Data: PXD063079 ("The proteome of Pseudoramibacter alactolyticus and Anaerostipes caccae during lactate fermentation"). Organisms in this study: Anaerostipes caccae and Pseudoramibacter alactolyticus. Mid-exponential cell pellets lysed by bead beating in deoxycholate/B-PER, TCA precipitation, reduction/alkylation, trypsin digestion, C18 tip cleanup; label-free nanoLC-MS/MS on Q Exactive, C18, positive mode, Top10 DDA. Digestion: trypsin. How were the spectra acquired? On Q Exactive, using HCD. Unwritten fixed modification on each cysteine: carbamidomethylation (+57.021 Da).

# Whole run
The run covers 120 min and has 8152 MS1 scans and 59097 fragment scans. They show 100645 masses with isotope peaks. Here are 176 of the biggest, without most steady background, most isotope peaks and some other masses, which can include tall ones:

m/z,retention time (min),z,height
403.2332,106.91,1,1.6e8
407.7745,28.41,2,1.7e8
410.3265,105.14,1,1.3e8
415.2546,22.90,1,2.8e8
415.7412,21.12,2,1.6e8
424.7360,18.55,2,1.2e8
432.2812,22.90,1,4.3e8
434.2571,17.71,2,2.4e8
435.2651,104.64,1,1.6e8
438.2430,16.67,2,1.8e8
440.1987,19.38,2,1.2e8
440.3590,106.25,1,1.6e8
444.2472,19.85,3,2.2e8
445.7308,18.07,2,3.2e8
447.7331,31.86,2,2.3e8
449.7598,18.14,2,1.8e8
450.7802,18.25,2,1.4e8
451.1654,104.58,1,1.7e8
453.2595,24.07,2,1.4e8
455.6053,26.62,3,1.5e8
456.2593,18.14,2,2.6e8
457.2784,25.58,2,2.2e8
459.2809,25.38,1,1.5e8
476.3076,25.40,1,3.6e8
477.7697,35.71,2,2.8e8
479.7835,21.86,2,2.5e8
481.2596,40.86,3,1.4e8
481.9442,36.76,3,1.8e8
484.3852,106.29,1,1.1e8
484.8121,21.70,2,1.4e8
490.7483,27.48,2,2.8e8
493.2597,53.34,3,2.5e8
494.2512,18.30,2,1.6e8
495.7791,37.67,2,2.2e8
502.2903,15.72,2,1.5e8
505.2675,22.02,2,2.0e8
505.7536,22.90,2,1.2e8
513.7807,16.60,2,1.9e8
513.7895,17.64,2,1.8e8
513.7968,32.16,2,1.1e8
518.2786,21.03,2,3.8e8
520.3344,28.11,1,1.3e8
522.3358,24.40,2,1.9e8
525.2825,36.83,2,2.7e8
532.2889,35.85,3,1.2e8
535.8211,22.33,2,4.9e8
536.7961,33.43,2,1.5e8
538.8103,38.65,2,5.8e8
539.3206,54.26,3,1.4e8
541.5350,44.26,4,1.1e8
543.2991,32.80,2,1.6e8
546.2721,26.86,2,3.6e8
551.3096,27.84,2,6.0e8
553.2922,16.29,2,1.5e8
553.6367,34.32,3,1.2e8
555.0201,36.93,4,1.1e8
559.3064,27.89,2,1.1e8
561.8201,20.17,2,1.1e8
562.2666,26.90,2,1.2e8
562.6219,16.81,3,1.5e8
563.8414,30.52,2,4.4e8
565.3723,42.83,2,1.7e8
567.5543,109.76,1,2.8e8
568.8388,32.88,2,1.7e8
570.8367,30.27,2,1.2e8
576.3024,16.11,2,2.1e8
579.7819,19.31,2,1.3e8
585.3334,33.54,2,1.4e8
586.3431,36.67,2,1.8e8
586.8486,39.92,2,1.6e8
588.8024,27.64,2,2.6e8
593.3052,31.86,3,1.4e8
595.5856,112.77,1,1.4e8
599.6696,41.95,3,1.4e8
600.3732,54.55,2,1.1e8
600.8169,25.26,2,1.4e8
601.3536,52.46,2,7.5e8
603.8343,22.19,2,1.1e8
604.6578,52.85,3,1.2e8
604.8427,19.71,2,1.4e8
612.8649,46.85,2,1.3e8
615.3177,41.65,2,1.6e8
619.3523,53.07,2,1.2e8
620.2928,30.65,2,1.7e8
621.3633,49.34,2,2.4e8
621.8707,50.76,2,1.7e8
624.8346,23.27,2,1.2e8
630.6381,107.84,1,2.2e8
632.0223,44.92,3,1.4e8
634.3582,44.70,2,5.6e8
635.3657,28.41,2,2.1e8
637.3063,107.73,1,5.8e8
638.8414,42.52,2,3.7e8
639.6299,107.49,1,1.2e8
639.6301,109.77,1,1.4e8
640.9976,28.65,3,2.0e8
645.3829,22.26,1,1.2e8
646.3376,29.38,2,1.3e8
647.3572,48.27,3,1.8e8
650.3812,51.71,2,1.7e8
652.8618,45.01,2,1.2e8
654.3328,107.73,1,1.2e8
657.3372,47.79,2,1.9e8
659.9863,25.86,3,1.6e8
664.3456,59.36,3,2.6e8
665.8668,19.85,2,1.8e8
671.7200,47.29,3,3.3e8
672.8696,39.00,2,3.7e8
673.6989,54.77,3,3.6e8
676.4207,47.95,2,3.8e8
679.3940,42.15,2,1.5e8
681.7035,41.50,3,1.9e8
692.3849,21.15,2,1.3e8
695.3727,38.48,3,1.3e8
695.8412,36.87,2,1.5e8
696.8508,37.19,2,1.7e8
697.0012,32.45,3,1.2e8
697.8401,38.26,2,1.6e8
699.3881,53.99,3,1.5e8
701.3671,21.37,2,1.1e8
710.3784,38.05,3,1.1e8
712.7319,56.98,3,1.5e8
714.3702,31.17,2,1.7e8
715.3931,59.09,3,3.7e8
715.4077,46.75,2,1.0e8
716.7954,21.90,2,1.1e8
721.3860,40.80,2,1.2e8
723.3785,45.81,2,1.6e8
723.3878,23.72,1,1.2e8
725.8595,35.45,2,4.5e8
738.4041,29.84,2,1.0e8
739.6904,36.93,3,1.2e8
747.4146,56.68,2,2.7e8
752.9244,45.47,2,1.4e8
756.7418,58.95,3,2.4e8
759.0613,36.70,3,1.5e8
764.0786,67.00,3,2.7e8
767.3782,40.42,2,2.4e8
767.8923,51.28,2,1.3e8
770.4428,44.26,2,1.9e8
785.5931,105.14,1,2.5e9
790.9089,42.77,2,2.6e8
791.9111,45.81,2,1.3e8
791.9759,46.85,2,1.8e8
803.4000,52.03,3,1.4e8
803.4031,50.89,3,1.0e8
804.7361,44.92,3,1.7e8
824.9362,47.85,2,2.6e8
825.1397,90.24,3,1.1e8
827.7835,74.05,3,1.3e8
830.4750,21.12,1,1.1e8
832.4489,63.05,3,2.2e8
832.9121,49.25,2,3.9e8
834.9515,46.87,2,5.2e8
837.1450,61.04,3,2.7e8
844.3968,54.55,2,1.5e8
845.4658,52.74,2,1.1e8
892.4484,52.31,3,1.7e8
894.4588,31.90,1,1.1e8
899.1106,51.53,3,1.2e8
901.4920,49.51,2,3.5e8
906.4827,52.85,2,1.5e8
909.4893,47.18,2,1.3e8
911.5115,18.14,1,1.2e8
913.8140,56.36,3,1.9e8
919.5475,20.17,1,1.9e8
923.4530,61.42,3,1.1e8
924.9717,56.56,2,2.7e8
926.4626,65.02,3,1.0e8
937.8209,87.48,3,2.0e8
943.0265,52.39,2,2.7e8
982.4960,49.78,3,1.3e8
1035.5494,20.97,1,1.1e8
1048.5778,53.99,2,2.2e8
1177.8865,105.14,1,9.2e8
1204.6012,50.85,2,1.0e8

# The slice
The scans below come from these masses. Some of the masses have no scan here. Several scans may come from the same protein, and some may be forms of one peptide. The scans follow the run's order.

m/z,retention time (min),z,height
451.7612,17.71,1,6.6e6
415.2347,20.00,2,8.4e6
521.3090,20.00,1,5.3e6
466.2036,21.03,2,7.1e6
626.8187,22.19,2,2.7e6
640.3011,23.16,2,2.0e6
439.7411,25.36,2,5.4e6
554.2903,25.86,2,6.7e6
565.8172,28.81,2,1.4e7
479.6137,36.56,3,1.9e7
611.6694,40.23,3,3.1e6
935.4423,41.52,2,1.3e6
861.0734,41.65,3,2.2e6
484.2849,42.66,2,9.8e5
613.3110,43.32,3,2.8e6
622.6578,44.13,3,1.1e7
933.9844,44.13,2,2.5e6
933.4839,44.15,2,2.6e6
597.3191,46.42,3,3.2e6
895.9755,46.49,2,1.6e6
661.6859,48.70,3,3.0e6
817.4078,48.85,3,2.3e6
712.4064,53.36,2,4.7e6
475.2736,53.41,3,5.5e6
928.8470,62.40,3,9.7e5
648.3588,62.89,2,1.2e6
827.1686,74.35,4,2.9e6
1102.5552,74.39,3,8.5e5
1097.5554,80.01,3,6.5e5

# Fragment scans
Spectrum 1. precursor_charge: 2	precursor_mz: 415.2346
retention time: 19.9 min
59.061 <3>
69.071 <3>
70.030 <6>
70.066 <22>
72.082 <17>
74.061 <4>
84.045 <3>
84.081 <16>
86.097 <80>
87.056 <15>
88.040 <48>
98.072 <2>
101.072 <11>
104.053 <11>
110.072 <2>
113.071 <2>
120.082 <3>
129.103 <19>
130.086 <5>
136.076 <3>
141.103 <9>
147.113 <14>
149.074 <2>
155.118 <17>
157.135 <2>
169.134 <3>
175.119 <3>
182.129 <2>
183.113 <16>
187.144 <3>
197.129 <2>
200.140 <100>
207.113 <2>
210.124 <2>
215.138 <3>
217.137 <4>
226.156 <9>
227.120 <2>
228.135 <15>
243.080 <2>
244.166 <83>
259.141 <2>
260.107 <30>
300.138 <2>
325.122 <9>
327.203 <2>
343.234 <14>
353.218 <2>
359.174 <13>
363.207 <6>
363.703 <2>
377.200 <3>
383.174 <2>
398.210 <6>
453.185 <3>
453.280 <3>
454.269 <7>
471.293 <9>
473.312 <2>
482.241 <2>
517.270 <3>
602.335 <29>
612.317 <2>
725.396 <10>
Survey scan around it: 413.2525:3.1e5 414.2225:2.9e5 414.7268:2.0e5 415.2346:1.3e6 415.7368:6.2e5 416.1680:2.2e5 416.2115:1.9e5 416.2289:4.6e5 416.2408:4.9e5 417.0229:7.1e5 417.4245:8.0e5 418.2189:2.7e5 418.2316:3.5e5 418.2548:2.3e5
Top candidate: NIMQVPK, 0.99
Source protein: Large ribosomal subunit protein uL5 (rplE, B0MGU9, Anaerostipes caccae)
Peak identities: 147.113: y1; 244.166: y2; 343.234: y3; 471.293: y4; 602.335: y5; 228.135: b2; 359.174: b3; 129.103: y1-H2O; 130.086: y1-NH3; 226.156: y2-H2O; 453.280: y4-H2O; 454.269: y4-NH3; 210.124: b2-H2O; 87.056: a1; 200.140: a2; 169.134: VP-CO internal; 197.129: VP internal; 260.107: MQ internal; 70.066: Imm-P; 72.082: Imm-V; 84.045: Imm-Q-NH3; 84.081: Imm-K-NH3; 86.097: Imm-L/I; 101.072: Imm-Q; 104.053: Imm-M

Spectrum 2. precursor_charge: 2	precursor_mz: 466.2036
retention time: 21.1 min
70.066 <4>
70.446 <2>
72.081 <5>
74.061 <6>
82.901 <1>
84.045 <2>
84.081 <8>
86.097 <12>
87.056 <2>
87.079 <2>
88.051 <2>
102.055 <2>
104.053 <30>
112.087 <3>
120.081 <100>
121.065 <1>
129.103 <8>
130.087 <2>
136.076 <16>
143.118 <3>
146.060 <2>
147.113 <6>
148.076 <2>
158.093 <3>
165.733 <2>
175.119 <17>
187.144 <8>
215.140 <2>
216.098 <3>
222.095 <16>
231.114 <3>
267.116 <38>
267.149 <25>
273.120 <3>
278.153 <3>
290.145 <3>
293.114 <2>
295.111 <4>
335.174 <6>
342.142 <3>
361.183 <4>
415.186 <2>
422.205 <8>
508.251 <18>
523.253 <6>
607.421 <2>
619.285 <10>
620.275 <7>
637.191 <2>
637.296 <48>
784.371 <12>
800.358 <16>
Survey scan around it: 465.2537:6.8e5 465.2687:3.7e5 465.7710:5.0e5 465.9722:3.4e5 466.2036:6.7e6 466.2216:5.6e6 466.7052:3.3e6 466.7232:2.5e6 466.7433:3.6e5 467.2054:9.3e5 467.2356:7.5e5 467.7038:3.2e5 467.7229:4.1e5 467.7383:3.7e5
Top candidate: MYEFADR, 0.99
Source protein: Large ribosomal subunit protein uL5 (rplE, B0MGU9, Anaerostipes caccae)
Peak identities: 175.119: y1; 290.145: y2; 361.183: y3; 508.251: y4; 637.296: y5; 800.358: y6; 295.111: b2; 158.093: y1-NH3; 273.120: y2-NH3; 619.285: y5-H2O; 267.116: a2; 293.114: YE internal; 84.045: Imm-E-H2O; 102.055: Imm-E; 104.053: Imm-M; 112.087: Imm-R-NH3; 120.081: Imm-F; 136.076: Imm-Y

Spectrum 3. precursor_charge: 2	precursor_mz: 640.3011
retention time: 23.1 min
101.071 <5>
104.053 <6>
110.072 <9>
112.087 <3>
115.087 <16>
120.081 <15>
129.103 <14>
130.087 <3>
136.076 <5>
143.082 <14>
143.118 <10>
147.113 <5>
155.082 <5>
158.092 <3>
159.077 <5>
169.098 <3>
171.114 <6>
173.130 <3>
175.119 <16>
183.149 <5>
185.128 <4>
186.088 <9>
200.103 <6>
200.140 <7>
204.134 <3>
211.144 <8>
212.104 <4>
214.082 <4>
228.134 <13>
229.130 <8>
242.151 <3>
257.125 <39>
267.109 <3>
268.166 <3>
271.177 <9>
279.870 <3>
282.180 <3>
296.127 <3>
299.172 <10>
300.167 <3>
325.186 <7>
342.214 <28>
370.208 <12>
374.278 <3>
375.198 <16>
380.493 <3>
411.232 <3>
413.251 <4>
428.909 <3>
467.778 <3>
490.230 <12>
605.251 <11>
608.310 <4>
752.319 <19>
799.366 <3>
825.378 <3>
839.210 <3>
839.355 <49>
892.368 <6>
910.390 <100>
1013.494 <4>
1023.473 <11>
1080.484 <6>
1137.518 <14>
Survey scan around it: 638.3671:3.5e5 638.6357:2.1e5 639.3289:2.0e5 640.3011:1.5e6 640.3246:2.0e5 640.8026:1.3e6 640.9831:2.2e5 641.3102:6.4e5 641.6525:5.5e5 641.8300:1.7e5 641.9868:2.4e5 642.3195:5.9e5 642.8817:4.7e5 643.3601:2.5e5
Top candidate: AAGGIASFDDAER, 0.99
Source protein: Deoxyribose-phosphate aldolase (deoC, B0MET2, Anaerostipes caccae)
Peak identities: 175.119: y1; 375.198: y3; 490.230: y4; 605.251: y5; 752.319: y6; 839.355: y7; 910.390: y8; 1023.473: y9; 1080.484: y10; 1137.518: y11; 143.082: b2; 200.103: b3; 257.125: b4; 370.208: b5; 158.092: y1-NH3; 115.087: a2; 229.130: a4; 342.214: a5; 143.118: GI-CO internal; 159.077: AS internal; 171.114: GI internal; 185.128: IA internal; 186.088: AGG internal; 228.134: GGI internal; 242.151: GIA internal; 299.172: AGGI internal; 112.087: Imm-R-NH3; 120.081: Imm-F

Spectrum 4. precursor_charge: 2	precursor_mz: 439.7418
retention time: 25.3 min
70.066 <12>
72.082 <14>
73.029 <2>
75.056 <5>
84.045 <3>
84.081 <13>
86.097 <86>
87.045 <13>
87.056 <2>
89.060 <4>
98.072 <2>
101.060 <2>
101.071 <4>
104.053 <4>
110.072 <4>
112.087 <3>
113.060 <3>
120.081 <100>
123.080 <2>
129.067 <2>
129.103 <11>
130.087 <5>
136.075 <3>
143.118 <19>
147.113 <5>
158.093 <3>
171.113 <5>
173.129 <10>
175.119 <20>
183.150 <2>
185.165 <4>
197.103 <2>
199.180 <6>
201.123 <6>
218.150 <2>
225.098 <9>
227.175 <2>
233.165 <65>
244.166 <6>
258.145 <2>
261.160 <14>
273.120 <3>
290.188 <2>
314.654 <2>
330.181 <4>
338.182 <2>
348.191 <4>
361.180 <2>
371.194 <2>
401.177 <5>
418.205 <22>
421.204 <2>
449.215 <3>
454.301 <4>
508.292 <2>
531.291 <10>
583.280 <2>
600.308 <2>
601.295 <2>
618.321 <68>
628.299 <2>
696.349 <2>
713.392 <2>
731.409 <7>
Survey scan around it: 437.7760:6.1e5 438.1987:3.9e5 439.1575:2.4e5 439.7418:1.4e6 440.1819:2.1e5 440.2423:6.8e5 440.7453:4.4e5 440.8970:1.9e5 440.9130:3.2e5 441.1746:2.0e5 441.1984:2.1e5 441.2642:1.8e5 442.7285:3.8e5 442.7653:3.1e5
Top candidate: FLSLGADR, 0.99
Source protein: Deoxyribose-phosphate aldolase (deoC, B0MET2, Anaerostipes caccae)
Peak identities: 175.119: y1; 361.180: y3; 418.205: y4; 531.291: y5; 618.321: y6; 731.409: y7; 261.160: b2; 348.191: b3; 158.093: y1-NH3; 273.120: y2-NH3; 401.177: y4-NH3; 600.308: y6-H2O; 601.295: y6-NH3; 713.392: y7-H2O; 330.181: b3-H2O; 233.165: a2; 101.071: GA-CO internal; 129.067: GA internal; 143.118: LG-CO internal; 171.113: LG internal; 173.129: LS-CO internal; 201.123: LS internal; 258.145: SLG internal; 86.097: Imm-L/I; 112.087: Imm-R-NH3; 120.081: Imm-F

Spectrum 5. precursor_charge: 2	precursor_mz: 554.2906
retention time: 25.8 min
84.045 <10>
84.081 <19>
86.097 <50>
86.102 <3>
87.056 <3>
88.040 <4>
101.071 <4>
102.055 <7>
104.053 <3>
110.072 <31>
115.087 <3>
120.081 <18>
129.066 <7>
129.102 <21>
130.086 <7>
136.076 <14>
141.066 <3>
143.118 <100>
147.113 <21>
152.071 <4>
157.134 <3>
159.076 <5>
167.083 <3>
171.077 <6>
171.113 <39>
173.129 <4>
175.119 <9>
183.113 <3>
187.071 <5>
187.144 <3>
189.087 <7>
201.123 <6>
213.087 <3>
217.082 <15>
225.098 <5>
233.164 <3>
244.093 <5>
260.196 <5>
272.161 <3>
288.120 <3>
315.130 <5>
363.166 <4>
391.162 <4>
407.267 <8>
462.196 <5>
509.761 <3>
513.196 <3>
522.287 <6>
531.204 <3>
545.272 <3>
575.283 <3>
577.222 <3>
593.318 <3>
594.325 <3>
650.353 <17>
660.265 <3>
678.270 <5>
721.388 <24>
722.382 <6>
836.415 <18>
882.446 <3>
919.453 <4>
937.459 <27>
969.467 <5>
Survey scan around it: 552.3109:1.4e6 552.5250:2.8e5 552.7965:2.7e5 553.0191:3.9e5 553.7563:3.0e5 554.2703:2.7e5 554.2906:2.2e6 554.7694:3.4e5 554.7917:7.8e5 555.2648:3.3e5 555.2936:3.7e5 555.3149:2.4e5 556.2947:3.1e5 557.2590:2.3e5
Top candidate: AVTDAGADFIK, 0.99
Source protein: Deoxyribose-phosphate aldolase (deoC, B0MET2, Anaerostipes caccae)
Peak identities: 147.113: y1; 260.196: y2; 407.267: y3; 522.287: y4; 593.318: y5; 650.353: y6; 721.388: y7; 836.415: y8; 937.459: y9; 171.113: b2; 272.161: b3; 129.102: y1-H2O; 130.086: y1-NH3; 919.453: y9-H2O; 509.761: y10-H2O++; 143.118: a2; 545.272: prec-H2O++; 101.071: AG-CO internal; 129.066: AG internal; 159.076: DA-CO internal; 173.129: VT-CO internal; 183.113: VT-H2O internal; 187.071: DA internal; 189.087: TD-CO internal; 201.123: VT internal; 217.082: TD internal; 244.093: DAG internal; 288.120: TDA internal; 315.130: DAGA internal; 391.162: GADF internal; 84.081: Imm-K-NH3; 86.097: Imm-L/I; 88.040: Imm-D; 120.081: Imm-F

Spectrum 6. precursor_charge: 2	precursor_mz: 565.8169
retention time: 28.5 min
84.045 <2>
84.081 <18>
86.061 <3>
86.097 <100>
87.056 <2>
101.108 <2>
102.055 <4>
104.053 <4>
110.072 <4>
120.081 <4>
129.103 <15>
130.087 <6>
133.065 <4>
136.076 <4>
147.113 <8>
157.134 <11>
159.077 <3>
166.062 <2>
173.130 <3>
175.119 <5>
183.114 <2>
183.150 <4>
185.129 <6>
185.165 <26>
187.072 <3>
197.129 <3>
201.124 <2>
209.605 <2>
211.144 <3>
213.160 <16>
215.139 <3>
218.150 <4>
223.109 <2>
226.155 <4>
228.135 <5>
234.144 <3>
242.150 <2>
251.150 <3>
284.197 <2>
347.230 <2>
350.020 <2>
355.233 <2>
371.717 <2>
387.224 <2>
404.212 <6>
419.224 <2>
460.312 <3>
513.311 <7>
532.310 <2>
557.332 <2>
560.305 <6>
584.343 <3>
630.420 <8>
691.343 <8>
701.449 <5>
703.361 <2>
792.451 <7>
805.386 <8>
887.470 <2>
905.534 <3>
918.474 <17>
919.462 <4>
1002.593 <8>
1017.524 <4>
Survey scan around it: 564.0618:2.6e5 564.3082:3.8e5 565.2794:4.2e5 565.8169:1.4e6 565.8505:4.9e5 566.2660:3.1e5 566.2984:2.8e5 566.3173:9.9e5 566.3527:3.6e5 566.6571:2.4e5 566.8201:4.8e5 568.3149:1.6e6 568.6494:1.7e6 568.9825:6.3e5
Top candidate: IVINMGVGEAK, 0.99
Source protein: Large ribosomal subunit protein uL5 (rplE, B0MGU9, Anaerostipes caccae)
Peak identities: 147.113: y1; 218.150: y2; 404.212: y4; 560.305: y6; 691.343: y7; 805.386: y8; 918.474: y9; 213.160: b2; 129.103: y1-H2O; 130.087: y1-NH3; 201.124: y2-NH3; 185.165: a2; 159.077: GE-CO internal; 187.072: GE internal; 228.135: IN internal; 84.045: Imm-E-H2O; 84.081: Imm-K-NH3; 86.097: Imm-L/I; 87.056: Imm-N; 101.108: Imm-K; 102.055: Imm-E; 104.053: Imm-M

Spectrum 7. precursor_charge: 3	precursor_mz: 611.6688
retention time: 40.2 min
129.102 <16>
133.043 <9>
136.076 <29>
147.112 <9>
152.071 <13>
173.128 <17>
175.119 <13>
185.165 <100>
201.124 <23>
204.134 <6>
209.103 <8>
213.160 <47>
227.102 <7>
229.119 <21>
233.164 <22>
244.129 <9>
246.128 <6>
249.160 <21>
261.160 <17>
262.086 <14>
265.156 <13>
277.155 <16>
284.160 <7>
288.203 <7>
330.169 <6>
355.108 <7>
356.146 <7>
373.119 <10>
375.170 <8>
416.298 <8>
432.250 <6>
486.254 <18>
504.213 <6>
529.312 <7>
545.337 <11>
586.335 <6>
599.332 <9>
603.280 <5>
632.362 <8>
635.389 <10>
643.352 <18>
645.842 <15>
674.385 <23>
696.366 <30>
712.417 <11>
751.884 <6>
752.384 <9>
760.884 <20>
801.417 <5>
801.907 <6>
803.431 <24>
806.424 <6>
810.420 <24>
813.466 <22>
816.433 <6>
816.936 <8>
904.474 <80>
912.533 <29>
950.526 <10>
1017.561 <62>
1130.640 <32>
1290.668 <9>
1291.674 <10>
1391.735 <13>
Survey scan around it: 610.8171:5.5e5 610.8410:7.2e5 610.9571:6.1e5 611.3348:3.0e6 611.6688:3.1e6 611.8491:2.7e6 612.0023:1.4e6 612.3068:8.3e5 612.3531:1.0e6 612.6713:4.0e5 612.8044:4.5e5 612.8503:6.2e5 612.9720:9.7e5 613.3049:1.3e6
Top candidate: VIVETCLLTEEEKIR with an M+1 precursor, 0.99
Source protein: Deoxyribose-phosphate aldolase (deoC, B0MET2, Anaerostipes caccae)
Peak identities: 175.119: y1; 288.203: y2; 416.298: y3; 545.337: y4; 674.385: y5; 803.431: y6; 904.474: y7; 1017.561: y8; 1130.640: y9; 1290.668: y10; 645.842: y10++; 1391.735: y11; 696.366: y11++; 760.884: y12++; 810.420: y13++; 213.160: b2; 751.884: y12-H2O++; 801.417: y13-H2O++; 801.907: y13-NH3++; 185.165: a2; 201.124: VE-CO internal; 229.119: VE internal; 262.086: TC internal; 330.169: VET internal; 375.170: TCL internal; 504.213: ETCL internal; 133.043: Imm-C(cam); 752.384: y12-H2O++ isotope; 1291.674: y10 isotope

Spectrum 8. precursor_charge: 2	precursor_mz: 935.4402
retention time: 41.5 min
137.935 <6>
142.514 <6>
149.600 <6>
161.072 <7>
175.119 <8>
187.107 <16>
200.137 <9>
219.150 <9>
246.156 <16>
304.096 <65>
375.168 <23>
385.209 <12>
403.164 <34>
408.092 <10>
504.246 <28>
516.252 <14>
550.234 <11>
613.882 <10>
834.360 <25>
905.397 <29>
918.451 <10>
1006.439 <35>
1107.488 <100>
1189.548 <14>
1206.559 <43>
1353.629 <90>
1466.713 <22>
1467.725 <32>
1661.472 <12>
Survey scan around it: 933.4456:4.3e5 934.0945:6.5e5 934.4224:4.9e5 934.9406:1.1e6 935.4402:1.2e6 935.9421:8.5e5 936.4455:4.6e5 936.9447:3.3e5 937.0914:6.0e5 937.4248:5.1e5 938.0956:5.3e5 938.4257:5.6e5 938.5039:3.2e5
Top candidate: GMDVIFVTTANTDEEAR with an M+1 precursor, 0.99
Source protein: Large ribosomal subunit protein uL5 (rplE, B0MGU9, Anaerostipes caccae)
Peak identities: 175.119: y1; 246.156: y2; 504.246: y4; 834.360: y7; 905.397: y8; 1006.439: y9; 1107.488: y10; 1206.559: y11; 1353.629: y12; 1466.713: y13; 304.096: b3; 403.164: b4; 516.252: b5; 161.072: a2; 375.168: a4; 1467.725: y13 isotope

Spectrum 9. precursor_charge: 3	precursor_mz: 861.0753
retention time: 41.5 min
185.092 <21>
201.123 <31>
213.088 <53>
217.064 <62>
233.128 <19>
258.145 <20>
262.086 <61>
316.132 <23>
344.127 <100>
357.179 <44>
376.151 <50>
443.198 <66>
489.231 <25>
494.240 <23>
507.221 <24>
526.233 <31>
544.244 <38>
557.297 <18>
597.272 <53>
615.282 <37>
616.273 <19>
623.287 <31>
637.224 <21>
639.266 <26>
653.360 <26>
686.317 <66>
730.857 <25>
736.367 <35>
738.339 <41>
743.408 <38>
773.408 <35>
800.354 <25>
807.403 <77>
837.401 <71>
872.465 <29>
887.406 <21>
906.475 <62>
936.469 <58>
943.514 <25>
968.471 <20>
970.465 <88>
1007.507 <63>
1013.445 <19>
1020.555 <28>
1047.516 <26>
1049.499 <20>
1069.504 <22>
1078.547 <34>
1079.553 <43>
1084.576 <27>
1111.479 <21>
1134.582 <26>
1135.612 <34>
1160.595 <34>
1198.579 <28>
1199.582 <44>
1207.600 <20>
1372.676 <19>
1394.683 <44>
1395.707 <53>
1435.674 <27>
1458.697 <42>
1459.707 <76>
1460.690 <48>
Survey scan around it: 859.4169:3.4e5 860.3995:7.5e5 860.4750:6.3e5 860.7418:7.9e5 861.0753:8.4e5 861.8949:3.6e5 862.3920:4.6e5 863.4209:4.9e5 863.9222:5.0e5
Top candidate: no peptide assigned

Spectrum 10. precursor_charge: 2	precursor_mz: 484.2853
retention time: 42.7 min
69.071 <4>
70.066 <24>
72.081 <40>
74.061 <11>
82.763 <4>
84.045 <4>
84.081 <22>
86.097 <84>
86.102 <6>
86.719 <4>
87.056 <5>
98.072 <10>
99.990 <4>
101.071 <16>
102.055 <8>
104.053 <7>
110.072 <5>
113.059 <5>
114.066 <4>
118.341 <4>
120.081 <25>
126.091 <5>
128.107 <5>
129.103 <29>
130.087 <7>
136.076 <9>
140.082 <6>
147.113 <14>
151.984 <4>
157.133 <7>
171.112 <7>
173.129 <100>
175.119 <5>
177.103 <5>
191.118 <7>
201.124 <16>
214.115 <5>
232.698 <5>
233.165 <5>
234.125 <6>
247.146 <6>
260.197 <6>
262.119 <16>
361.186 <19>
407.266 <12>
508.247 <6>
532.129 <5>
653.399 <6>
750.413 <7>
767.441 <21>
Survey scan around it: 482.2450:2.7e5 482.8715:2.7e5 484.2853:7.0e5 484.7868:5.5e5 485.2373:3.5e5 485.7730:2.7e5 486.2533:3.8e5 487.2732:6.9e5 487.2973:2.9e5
Top candidate: TVNFVFLK, 0.99
Source protein: Phosphoribulokinase/uridine kinase family protein (ANACAC_01870, B0ME75, Anaerostipes caccae)
Peak identities: 147.113: y1; 260.197: y2; 407.266: y3; 653.399: y5; 767.441: y6; 201.124: b2; 129.103: y1-H2O; 130.087: y1-NH3; 750.413: y6-NH3; 74.061: a1; 173.129: a2; 234.125: NF-CO internal; 247.146: FV internal; 262.119: NF internal; 361.186: VNF internal; 72.081: Imm-V; 84.081: Imm-K-NH3; 86.097: Imm-L/I; 87.056: Imm-N; 120.081: Imm-F

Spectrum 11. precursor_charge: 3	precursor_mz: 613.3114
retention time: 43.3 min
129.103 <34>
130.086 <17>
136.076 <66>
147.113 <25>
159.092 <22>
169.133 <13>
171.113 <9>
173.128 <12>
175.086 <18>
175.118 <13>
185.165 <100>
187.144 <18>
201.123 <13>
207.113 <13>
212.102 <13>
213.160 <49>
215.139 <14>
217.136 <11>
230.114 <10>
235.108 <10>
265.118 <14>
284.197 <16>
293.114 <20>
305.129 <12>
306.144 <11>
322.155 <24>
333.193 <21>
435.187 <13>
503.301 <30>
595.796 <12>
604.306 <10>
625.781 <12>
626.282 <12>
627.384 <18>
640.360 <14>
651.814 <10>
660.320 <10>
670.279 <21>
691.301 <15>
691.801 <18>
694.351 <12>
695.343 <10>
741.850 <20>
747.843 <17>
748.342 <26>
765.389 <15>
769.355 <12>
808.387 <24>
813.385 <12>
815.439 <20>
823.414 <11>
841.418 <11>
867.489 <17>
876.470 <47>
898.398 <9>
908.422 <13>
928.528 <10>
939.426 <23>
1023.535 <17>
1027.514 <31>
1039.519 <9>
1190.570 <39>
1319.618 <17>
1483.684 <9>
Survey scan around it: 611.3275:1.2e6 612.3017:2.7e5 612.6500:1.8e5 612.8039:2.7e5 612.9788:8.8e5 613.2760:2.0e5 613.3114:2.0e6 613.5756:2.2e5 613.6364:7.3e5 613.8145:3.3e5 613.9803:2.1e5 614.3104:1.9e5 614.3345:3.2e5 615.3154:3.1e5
Top candidate: unidentified

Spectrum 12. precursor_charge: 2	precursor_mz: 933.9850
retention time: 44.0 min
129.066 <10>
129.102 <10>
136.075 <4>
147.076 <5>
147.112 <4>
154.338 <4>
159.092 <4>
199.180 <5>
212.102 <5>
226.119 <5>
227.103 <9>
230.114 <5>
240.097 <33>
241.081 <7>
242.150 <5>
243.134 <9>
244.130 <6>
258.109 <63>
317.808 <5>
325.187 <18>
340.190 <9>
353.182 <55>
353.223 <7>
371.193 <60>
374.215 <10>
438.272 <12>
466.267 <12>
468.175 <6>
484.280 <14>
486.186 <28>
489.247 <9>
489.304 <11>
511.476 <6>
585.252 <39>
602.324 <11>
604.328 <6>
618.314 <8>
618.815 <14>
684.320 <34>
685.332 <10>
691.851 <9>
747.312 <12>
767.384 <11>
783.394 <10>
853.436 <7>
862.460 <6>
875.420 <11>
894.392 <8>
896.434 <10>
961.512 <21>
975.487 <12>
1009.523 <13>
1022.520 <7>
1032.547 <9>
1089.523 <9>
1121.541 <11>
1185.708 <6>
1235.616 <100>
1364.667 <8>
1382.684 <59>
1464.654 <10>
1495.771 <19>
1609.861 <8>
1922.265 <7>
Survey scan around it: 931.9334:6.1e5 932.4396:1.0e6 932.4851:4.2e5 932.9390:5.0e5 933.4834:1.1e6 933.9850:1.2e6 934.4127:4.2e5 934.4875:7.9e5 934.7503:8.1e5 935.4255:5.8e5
Top candidate: EQLIFPEIEYDKVDK with an M+1 precursor, 0.99
Source protein: Large ribosomal subunit protein uL5 (rplE, B0MGU9, Anaerostipes caccae)
Peak identities: 147.112: y1; 489.304: y4; 604.328: y5; 767.384: y6; 896.434: y7; 1009.523: y8; 1235.616: y10; 618.314: y10++; 1382.684: y11; 691.851: y11++; 1495.771: y12; 258.109: b2; 371.193: b3; 484.280: b4; 129.102: y1-H2O; 244.130: y2-H2O; 1121.541: y9-NH3; 1364.667: y11-H2O; 240.097: b2-H2O; 241.081: b2-NH3; 353.182: b3-H2O; 466.267: b4-H2O; 230.114: a2; 227.103: PE internal; 242.150: QL internal; 243.134: EI internal; 340.190: PEI internal; 136.075: Imm-Y; 618.815: y10++ isotope

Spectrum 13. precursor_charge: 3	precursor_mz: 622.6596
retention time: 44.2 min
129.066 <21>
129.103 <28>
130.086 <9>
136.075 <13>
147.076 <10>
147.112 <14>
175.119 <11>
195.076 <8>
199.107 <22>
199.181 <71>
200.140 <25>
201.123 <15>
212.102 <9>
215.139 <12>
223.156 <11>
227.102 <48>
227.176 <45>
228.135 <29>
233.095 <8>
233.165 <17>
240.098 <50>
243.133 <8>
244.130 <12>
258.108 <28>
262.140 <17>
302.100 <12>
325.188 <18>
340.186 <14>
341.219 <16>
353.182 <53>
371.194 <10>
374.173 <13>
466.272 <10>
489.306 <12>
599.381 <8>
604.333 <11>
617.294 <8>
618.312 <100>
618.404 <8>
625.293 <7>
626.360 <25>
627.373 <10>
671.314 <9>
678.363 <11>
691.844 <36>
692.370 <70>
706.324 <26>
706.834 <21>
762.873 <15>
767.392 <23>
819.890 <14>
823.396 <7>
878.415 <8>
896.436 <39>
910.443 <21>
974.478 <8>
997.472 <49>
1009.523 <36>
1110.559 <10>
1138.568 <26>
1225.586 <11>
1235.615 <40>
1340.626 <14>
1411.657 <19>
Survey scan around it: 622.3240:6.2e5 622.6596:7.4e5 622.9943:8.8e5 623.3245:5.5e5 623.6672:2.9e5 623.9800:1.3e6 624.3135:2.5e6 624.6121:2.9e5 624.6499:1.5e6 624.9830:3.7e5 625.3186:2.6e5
Top candidate: EQLIFPEIEYDKVDK, 0.99
Source protein: Large ribosomal subunit protein uL5 (rplE, B0MGU9, Anaerostipes caccae)
Peak identities: 147.112: y1; 262.140: y2; 489.306: y4; 604.333: y5; 767.392: y6; 896.436: y7; 1009.523: y8; 1138.568: y9; 1235.615: y10; 618.312: y10++; 691.844: y11++; 258.108: b2; 371.194: b3; 129.103: y1-H2O; 130.086: y1-NH3; 244.130: y2-H2O; 878.415: y7-H2O; 240.098: b2-H2O; 353.182: b3-H2O; 466.272: b4-H2O; 340.186: PEI internal; 374.173: FPE internal; 136.075: Imm-Y

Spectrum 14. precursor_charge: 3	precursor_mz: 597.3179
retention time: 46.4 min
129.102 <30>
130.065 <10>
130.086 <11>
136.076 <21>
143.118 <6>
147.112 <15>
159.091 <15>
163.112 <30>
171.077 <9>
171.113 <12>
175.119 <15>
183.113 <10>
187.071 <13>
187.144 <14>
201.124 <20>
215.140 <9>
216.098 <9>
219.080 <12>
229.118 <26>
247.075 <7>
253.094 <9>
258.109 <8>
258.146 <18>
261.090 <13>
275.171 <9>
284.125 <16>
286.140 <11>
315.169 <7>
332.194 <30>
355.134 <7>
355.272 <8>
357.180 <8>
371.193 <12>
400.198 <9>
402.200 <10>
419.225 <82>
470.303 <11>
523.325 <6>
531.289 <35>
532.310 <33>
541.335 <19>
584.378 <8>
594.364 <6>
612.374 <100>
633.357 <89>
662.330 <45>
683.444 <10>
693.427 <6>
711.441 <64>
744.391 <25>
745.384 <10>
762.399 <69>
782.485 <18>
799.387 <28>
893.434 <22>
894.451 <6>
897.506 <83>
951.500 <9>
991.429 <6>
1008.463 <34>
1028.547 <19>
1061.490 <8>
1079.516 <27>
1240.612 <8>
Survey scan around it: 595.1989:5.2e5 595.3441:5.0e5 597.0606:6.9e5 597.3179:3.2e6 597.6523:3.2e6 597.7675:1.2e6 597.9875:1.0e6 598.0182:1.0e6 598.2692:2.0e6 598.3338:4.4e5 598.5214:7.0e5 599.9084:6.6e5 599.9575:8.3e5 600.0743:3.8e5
Top candidate: KLLDAAVADMETISGQK, 0.99
Source protein: Large ribosomal subunit protein uL5 (rplE, B0MGU9, Anaerostipes caccae)
Peak identities: 147.112: y1; 275.171: y2; 332.194: y3; 419.225: y4; 532.310: y5; 633.357: y6; 762.399: y7; 893.434: y8; 1008.463: y9; 1079.516: y10; 355.272: b3; 470.303: b4; 541.335: b5; 612.374: b6; 711.441: b7; 782.485: b8; 897.506: b9; 1028.547: b10; 129.102: y1-H2O; 130.086: y1-NH3; 258.146: y2-NH3; 315.169: y3-NH3; 402.200: y4-NH3; 744.391: y7-H2O; 1061.490: y10-H2O; 523.325: b5-H2O; 594.364: b6-H2O; 693.427: b7-H2O; 584.378: a6; 683.444: a7; 143.118: AV-CO internal; 171.113: AV internal; 183.113: IS-H2O internal; 187.071: DA internal; 187.144: TI-CO internal; 201.124: IS internal; 215.140: TI internal; 219.080: DM-CO internal; 229.118: LD internal; 247.075: DM internal; 258.109: DAA internal; 261.090: ME internal; 286.140: VAD internal; 357.180: DAAV internal; 371.193: LDAA internal

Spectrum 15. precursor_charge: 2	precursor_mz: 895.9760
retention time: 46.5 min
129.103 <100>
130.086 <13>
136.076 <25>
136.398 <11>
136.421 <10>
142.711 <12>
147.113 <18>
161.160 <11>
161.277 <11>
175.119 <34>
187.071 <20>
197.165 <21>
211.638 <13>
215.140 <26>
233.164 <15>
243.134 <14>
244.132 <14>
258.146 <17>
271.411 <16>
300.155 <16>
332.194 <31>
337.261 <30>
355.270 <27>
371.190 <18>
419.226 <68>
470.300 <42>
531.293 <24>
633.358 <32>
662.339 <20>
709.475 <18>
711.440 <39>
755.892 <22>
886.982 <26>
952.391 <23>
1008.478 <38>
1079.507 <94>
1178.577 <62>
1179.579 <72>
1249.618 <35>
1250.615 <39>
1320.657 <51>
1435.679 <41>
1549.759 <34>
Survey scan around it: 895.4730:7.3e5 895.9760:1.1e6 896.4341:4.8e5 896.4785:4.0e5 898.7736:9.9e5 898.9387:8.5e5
Top candidate: KLLDAAVADMETISGQK with an M+1 precursor, 0.99
Source protein: Large ribosomal subunit protein uL5 (rplE, B0MGU9, Anaerostipes caccae)
Peak identities: 147.113: y1; 332.194: y3; 419.226: y4; 633.358: y6; 1008.478: y9; 1079.507: y10; 1178.577: y11; 1249.618: y12; 1320.657: y13; 1435.679: y14; 355.270: b3; 470.300: b4; 711.440: b7; 129.103: y1-H2O; 130.086: y1-NH3; 258.146: y2-NH3; 337.261: b3-H2O; 187.071: DA internal; 215.140: TI internal; 300.155: LDA internal; 1179.579: y11 isotope; 1250.615: y12 isotope

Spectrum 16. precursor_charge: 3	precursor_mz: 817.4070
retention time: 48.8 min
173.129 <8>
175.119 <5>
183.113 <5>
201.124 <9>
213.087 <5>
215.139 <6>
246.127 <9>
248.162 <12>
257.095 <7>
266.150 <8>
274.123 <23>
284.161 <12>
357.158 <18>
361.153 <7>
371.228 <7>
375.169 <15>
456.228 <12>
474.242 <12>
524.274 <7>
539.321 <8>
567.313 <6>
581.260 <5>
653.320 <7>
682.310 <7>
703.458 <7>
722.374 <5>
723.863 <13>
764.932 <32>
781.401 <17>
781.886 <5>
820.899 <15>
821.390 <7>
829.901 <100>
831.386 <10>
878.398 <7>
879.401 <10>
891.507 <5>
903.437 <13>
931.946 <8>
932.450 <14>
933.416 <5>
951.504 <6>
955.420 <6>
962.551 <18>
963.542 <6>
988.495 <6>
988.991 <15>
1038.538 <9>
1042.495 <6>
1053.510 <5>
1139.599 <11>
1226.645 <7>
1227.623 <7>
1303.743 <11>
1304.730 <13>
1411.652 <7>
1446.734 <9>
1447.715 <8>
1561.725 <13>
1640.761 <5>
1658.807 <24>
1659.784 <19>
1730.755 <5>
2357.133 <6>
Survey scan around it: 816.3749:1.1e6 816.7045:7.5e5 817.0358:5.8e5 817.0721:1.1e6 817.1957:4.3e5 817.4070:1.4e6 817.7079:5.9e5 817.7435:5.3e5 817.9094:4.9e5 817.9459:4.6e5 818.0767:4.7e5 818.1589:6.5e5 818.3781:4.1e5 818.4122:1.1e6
Top candidate: LCTVIGFPN[Deamidated]GYSTSAVKEFETK with an M+1 precursor, 0.90
Source protein: Deoxyribose-phosphate aldolase (deoC, B0MET2, Anaerostipes caccae)
Peak identities: 248.162: y2; 524.274: y4; 653.320: y5; 781.401: y6; 951.504: y8; 1038.538: y9; 1139.599: y10; 1226.645: y11; 1446.734: y13; 723.863: y13++; 1561.725: y14; 1658.807: y15; 829.901: y15++; 903.437: y16++; 931.946: y17++; 988.495: y18++; 274.123: b2; 375.169: b3; 474.242: b4; 1411.652: b13; 1640.761: y15-H2O; 820.899: y15-H2O++; 821.390: y15-NH3++; 357.158: b3-H2O; 456.228: b4-H2O; 1042.495: b10-H2O; 246.127: a2; 173.129: TV-CO internal; 183.113: TV-H2O internal; 201.124: TV internal; 213.087: PN[Deamidated] internal; 361.153: CTV internal; 371.228: TVIG internal; 932.450: y17++ isotope; 988.991: y18++ isotope

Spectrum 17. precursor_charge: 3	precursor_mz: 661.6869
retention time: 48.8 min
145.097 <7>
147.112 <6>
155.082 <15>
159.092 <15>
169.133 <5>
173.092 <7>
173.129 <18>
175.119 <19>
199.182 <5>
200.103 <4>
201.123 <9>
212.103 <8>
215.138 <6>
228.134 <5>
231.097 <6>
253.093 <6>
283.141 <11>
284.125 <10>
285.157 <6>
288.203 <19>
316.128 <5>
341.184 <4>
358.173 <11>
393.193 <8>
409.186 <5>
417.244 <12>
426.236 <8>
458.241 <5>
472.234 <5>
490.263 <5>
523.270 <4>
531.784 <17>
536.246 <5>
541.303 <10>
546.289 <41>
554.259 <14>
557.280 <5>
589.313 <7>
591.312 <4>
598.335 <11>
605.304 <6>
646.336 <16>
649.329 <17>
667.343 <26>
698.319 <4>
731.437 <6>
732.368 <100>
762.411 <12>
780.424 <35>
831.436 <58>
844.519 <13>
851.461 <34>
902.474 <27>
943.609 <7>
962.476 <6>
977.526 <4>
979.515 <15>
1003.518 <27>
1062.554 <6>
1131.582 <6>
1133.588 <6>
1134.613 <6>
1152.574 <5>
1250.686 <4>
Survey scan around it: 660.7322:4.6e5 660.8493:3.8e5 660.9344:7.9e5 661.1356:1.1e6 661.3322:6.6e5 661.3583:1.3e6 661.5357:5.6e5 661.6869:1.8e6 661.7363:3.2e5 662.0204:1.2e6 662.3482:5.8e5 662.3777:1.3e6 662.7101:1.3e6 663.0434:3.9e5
Top candidate: TVDHTLLAQTAVWEEIR with an M+1 precursor, 0.99
Source protein: Deoxyribose-phosphate aldolase (deoC, B0MET2, Anaerostipes caccae)
Peak identities: 175.119: y1; 288.203: y2; 417.244: y3; 546.289: y4; 732.368: y5; 831.436: y6; 902.474: y7; 1003.518: y8; 1131.582: y9; 201.123: b2; 554.259: b5; 667.343: b6; 780.424: b7; 851.461: b8; 426.236: b8++; 979.515: b9; 490.263: b9++; 1250.686: b12; 358.173: y5-NH3++; 536.246: b5-H2O; 649.329: b6-H2O; 762.411: b7-H2O; 1062.554: b10-H2O; 531.784: b10-H2O++; 1133.588: b11-H2O; 173.129: a2; 145.097: TA-CO internal; 155.082: TA-H2O internal; 173.092: TA internal; 200.103: AQ internal; 215.138: TL internal; 253.093: DH internal; 316.128: WE internal; 458.241: TAVW internal; 159.092: Imm-W

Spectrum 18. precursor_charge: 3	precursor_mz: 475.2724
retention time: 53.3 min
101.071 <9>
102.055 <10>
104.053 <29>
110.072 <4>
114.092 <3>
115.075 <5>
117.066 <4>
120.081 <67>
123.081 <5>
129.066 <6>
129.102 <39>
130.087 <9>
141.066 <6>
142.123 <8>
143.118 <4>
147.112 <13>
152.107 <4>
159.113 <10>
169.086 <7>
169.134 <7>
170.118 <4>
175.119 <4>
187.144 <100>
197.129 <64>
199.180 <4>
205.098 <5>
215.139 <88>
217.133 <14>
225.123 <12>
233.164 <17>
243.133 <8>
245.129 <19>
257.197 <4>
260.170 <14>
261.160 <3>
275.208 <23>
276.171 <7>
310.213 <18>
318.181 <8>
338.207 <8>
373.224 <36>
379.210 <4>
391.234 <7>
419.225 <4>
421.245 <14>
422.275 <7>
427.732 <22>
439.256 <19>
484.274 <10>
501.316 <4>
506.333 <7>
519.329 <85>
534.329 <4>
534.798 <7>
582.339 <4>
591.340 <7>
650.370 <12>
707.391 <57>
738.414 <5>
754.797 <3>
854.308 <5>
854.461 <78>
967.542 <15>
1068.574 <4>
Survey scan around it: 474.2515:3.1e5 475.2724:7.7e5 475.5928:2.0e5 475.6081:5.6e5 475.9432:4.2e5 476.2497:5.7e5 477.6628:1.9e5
Top candidate: ELLTLFGMPFKK, 0.99
Source protein: Large ribosomal subunit protein uL5 (rplE, B0MGU9, Anaerostipes caccae)
Peak identities: 147.112: y1; 275.208: y2; 422.275: y3; 519.329: y4; 260.170: y4++; 650.370: y5; 707.391: y6; 854.461: y7; 427.732: y7++; 967.542: y8; 484.274: y8++; 534.798: y9++; 591.340: y10++; 243.133: b2; 129.102: y1-H2O; 130.087: y1-NH3; 257.197: y2-H2O; 501.316: y4-H2O; 582.339: y10-H2O++; 225.123: b2-H2O; 338.207: b3-H2O; 439.256: b4-H2O; 102.055: a1; 215.139: a2; 205.098: FG internal; 217.133: PF-CO internal; 233.164: LF-CO internal; 245.129: PF internal; 261.160: LF internal; 276.171: FK internal; 318.181: LFG internal; 373.224: PFK internal; 419.225: TLFG internal; 104.053: Imm-M; 120.081: Imm-F

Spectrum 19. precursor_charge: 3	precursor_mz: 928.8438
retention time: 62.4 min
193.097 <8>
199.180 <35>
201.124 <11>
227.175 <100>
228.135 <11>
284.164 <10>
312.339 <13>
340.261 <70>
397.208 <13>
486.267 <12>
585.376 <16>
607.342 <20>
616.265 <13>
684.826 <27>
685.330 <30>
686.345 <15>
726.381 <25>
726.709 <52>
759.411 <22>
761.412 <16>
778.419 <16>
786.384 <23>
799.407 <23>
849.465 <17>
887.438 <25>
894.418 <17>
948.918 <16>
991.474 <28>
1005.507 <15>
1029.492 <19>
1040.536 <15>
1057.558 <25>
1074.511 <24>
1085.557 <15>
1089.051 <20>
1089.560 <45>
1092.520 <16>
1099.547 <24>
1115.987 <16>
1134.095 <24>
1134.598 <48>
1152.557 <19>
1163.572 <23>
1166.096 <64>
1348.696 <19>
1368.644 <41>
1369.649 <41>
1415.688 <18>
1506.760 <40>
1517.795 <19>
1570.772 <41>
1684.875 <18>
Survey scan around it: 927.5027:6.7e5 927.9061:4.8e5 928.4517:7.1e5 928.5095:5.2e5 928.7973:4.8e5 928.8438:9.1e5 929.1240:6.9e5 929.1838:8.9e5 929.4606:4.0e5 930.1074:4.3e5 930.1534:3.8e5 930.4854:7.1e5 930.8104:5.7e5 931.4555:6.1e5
Top candidate: IILLPGPPGELIPM[Oxidation]FHEQAEPILSR with an M+1 precursor, 0.75 or IILLPGPPGELIPMFH[Oxidation]EQAEPILSR with an M+1 precursor, 0.10 or IILLPGPPGELIP[Oxidation]MFHEQAEPILSR with an M+1 precursor, 0.05
Same sequence; the site is what is uncertain.
Source protein: Putative competence-damage inducible protein (cinA, B0MJ52, Anaerostipes caccae)
Peak identities (first sequence): 585.376: y5; 1570.772: y13; 1040.536: y18++; 1089.051: y19++; 1166.096: y21++; 227.175: b2; 340.261: b3; 1134.095: y21-CH4SO++; 199.180: a2; 397.208: PGEL internal; 607.342: PPGELI internal; 1089.560: y19++ isotope; 1134.598: y21-CH4SO++ isotope

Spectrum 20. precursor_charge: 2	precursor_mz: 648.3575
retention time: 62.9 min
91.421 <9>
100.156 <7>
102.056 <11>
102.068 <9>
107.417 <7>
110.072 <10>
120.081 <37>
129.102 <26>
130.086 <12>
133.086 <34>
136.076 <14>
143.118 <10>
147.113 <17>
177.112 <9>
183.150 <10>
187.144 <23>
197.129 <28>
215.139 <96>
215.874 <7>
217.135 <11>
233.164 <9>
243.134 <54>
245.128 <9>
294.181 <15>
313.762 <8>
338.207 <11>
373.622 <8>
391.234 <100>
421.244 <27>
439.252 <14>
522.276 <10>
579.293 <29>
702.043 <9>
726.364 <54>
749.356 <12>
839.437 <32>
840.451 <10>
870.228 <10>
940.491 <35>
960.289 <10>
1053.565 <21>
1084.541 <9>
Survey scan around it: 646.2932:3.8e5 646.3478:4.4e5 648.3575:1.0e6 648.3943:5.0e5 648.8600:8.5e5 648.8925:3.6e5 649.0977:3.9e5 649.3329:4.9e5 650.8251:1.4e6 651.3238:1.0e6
Relative to scan 18, the neutral mass is about 128.09 Da lighter. Shared peaks include scan 18's b2 and y1. Moved by the same mass: scan 18's y3 to 294.181 (y2 here), y4 to 391.234 (y3 here), y5 to 522.276 (y4 here), y6 to 579.293 (y5 here), y7 to 726.364 (y6 here).
Top candidate: ELLTLFGMPFK, 0.99
Source protein: Large ribosomal subunit protein uL5 (rplE, B0MGU9, Anaerostipes caccae)
Peak identities: 147.113: y1; 294.181: y2; 391.234: y3; 522.276: y4; 579.293: y5; 726.364: y6; 940.491: y8; 243.134: b2; 129.102: y1-H2O; 130.086: y1-NH3; 338.207: b3-H2O; 439.252: b4-H2O; 102.056: a1; 215.139: a2; 217.135: PF-CO internal; 245.128: PF internal; 120.081: Imm-F

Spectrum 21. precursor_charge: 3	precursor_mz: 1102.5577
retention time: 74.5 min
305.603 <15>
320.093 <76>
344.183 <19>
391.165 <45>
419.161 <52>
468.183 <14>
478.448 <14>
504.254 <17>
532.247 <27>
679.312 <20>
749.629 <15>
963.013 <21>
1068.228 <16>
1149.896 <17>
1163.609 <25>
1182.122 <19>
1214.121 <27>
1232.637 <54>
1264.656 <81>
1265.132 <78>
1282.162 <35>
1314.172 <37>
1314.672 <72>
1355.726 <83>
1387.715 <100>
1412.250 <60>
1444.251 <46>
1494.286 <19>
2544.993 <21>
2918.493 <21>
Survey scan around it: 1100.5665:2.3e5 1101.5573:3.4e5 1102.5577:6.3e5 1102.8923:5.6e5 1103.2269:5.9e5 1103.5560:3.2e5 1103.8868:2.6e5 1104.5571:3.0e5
Top candidate: GM[Oxidation]DVIFVTTANTDEEARELLTLFGM[Oxidation]PFKK, 0.90
Source protein: Large ribosomal subunit protein uL5 (rplE, B0MGU9, Anaerostipes caccae)
Peak identities: 963.013: y16++; 1163.609: y20++; 1214.121: y21++; 1264.656: y22++; 1314.172: y23++; 1387.715: y24++; 1444.251: y25++; 320.093: b3; 419.161: b4; 532.247: b5; 679.312: b6; 1182.122: y21-CH4SO++; 1412.250: y25-CH4SO++; 391.165: a4; 504.254: a5; 1314.672: y23++ isotope

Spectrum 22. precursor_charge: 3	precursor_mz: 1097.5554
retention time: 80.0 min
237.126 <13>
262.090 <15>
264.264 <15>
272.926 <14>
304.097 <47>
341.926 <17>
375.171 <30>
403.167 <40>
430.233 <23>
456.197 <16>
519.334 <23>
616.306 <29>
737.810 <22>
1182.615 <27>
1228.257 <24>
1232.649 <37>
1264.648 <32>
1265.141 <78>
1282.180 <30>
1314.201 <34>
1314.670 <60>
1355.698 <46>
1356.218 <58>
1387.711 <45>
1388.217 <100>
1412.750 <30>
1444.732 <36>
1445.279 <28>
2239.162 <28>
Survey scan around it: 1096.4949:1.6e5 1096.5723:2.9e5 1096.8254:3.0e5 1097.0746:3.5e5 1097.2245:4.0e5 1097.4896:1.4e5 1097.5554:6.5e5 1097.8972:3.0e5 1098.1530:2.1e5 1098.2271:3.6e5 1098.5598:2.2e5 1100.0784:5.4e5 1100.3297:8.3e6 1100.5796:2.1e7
Top candidate: GMDVIFVTTAN[Deamidated]TDEEARELLTLFGM[Oxidation]PFKK, 0.35 or none of these, 0.65
Source protein: Large ribosomal subunit protein uL5 (rplE, B0MGU9, Anaerostipes caccae), if the peptide is right
Peak identities: 519.334: y4; 1265.141: y22++; 1314.670: y23++; 1388.217: y24++; 1444.732: y25++; 304.097: b3; 403.167: b4; 1356.218: y24-CH4SO++; 1412.750: y25-CH4SO++; 375.171: a4

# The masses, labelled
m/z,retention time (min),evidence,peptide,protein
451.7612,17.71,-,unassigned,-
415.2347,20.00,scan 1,NIMQVPK,rplE
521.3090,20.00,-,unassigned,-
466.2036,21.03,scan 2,MYEFADR,rplE
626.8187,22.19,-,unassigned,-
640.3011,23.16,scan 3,AAGGIASFDDAER,deoC
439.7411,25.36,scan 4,FLSLGADR,deoC
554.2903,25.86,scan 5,AVTDAGADFIK,deoC
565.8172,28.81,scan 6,IVINMGVGEAK,rplE
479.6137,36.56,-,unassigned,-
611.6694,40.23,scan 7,VIVETCLLTEEEKIR with an M+1 precursor,deoC
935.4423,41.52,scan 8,GMDVIFVTTANTDEEAR with an M+1 precursor,rplE
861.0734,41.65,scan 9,unassigned,-
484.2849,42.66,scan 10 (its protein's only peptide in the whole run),TVNFVFLK,Phosphoribulokinase/uridine kinase family protein (B0ME75) (rests on one peptide)
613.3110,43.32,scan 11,unassigned,-
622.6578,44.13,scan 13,EQLIFPEIEYDKVDK,rplE
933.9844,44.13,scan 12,EQLIFPEIEYDKVDK with an M+1 precursor,rplE
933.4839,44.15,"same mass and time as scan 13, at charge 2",EQLIFPEIEYDKVDK,rplE
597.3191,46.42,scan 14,KLLDAAVADMETISGQK,rplE
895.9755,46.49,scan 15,KLLDAAVADMETISGQK with an M+1 precursor,rplE
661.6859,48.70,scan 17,TVDHTLLAQTAVWEEIR with an M+1 precursor,deoC
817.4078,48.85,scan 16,LCTVIGFPN[Deamidated]GYSTSAVKEFETK with an M+1 precursor,deoC
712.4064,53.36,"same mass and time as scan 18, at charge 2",ELLTLFGMPFKK,rplE
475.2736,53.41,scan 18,ELLTLFGMPFKK,rplE
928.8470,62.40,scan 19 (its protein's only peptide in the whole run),IILLPGPPGELIPM[Oxidation]FHEQAEPILSR with an M+1 precursor (site uncertain),cinA (rests on one peptide)
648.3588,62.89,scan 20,ELLTLFGMPFK,rplE
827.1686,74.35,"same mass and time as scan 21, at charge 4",GM[Oxidation]DVIFVTTANTDEEARELLTLFGM[Oxidation]PFKK,rplE
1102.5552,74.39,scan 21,GM[Oxidation]DVIFVTTANTDEEARELLTLFGM[Oxidation]PFKK,rplE
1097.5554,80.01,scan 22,GMDVIFVTTAN[Deamidated]TDEEARELLTLFGM[Oxidation]PFKK (only a guess),"rplE, if the peptide is right"

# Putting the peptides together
- Scans 1, 2, 6, 8, 12, 13, 14, 15, 18, 20 and 21: 9 peptides of Large ribosomal subunit protein uL5 (rplE, B0MGU9, Anaerostipes caccae). These scans cover residues 12-18, 22-32, 36-52, 84-90, 122-136 and 139-167 of its 167 residues. Scan 22 may belong here too.
- Scans 3, 4, 5, 7, 16 and 17: 6 peptides of Deoxyribose-phosphate aldolase (deoC, B0MET2, Anaerostipes caccae). These scans cover residues 9-25, 59-80, 125-139, 143-153 and 183-203 of its 216 residues.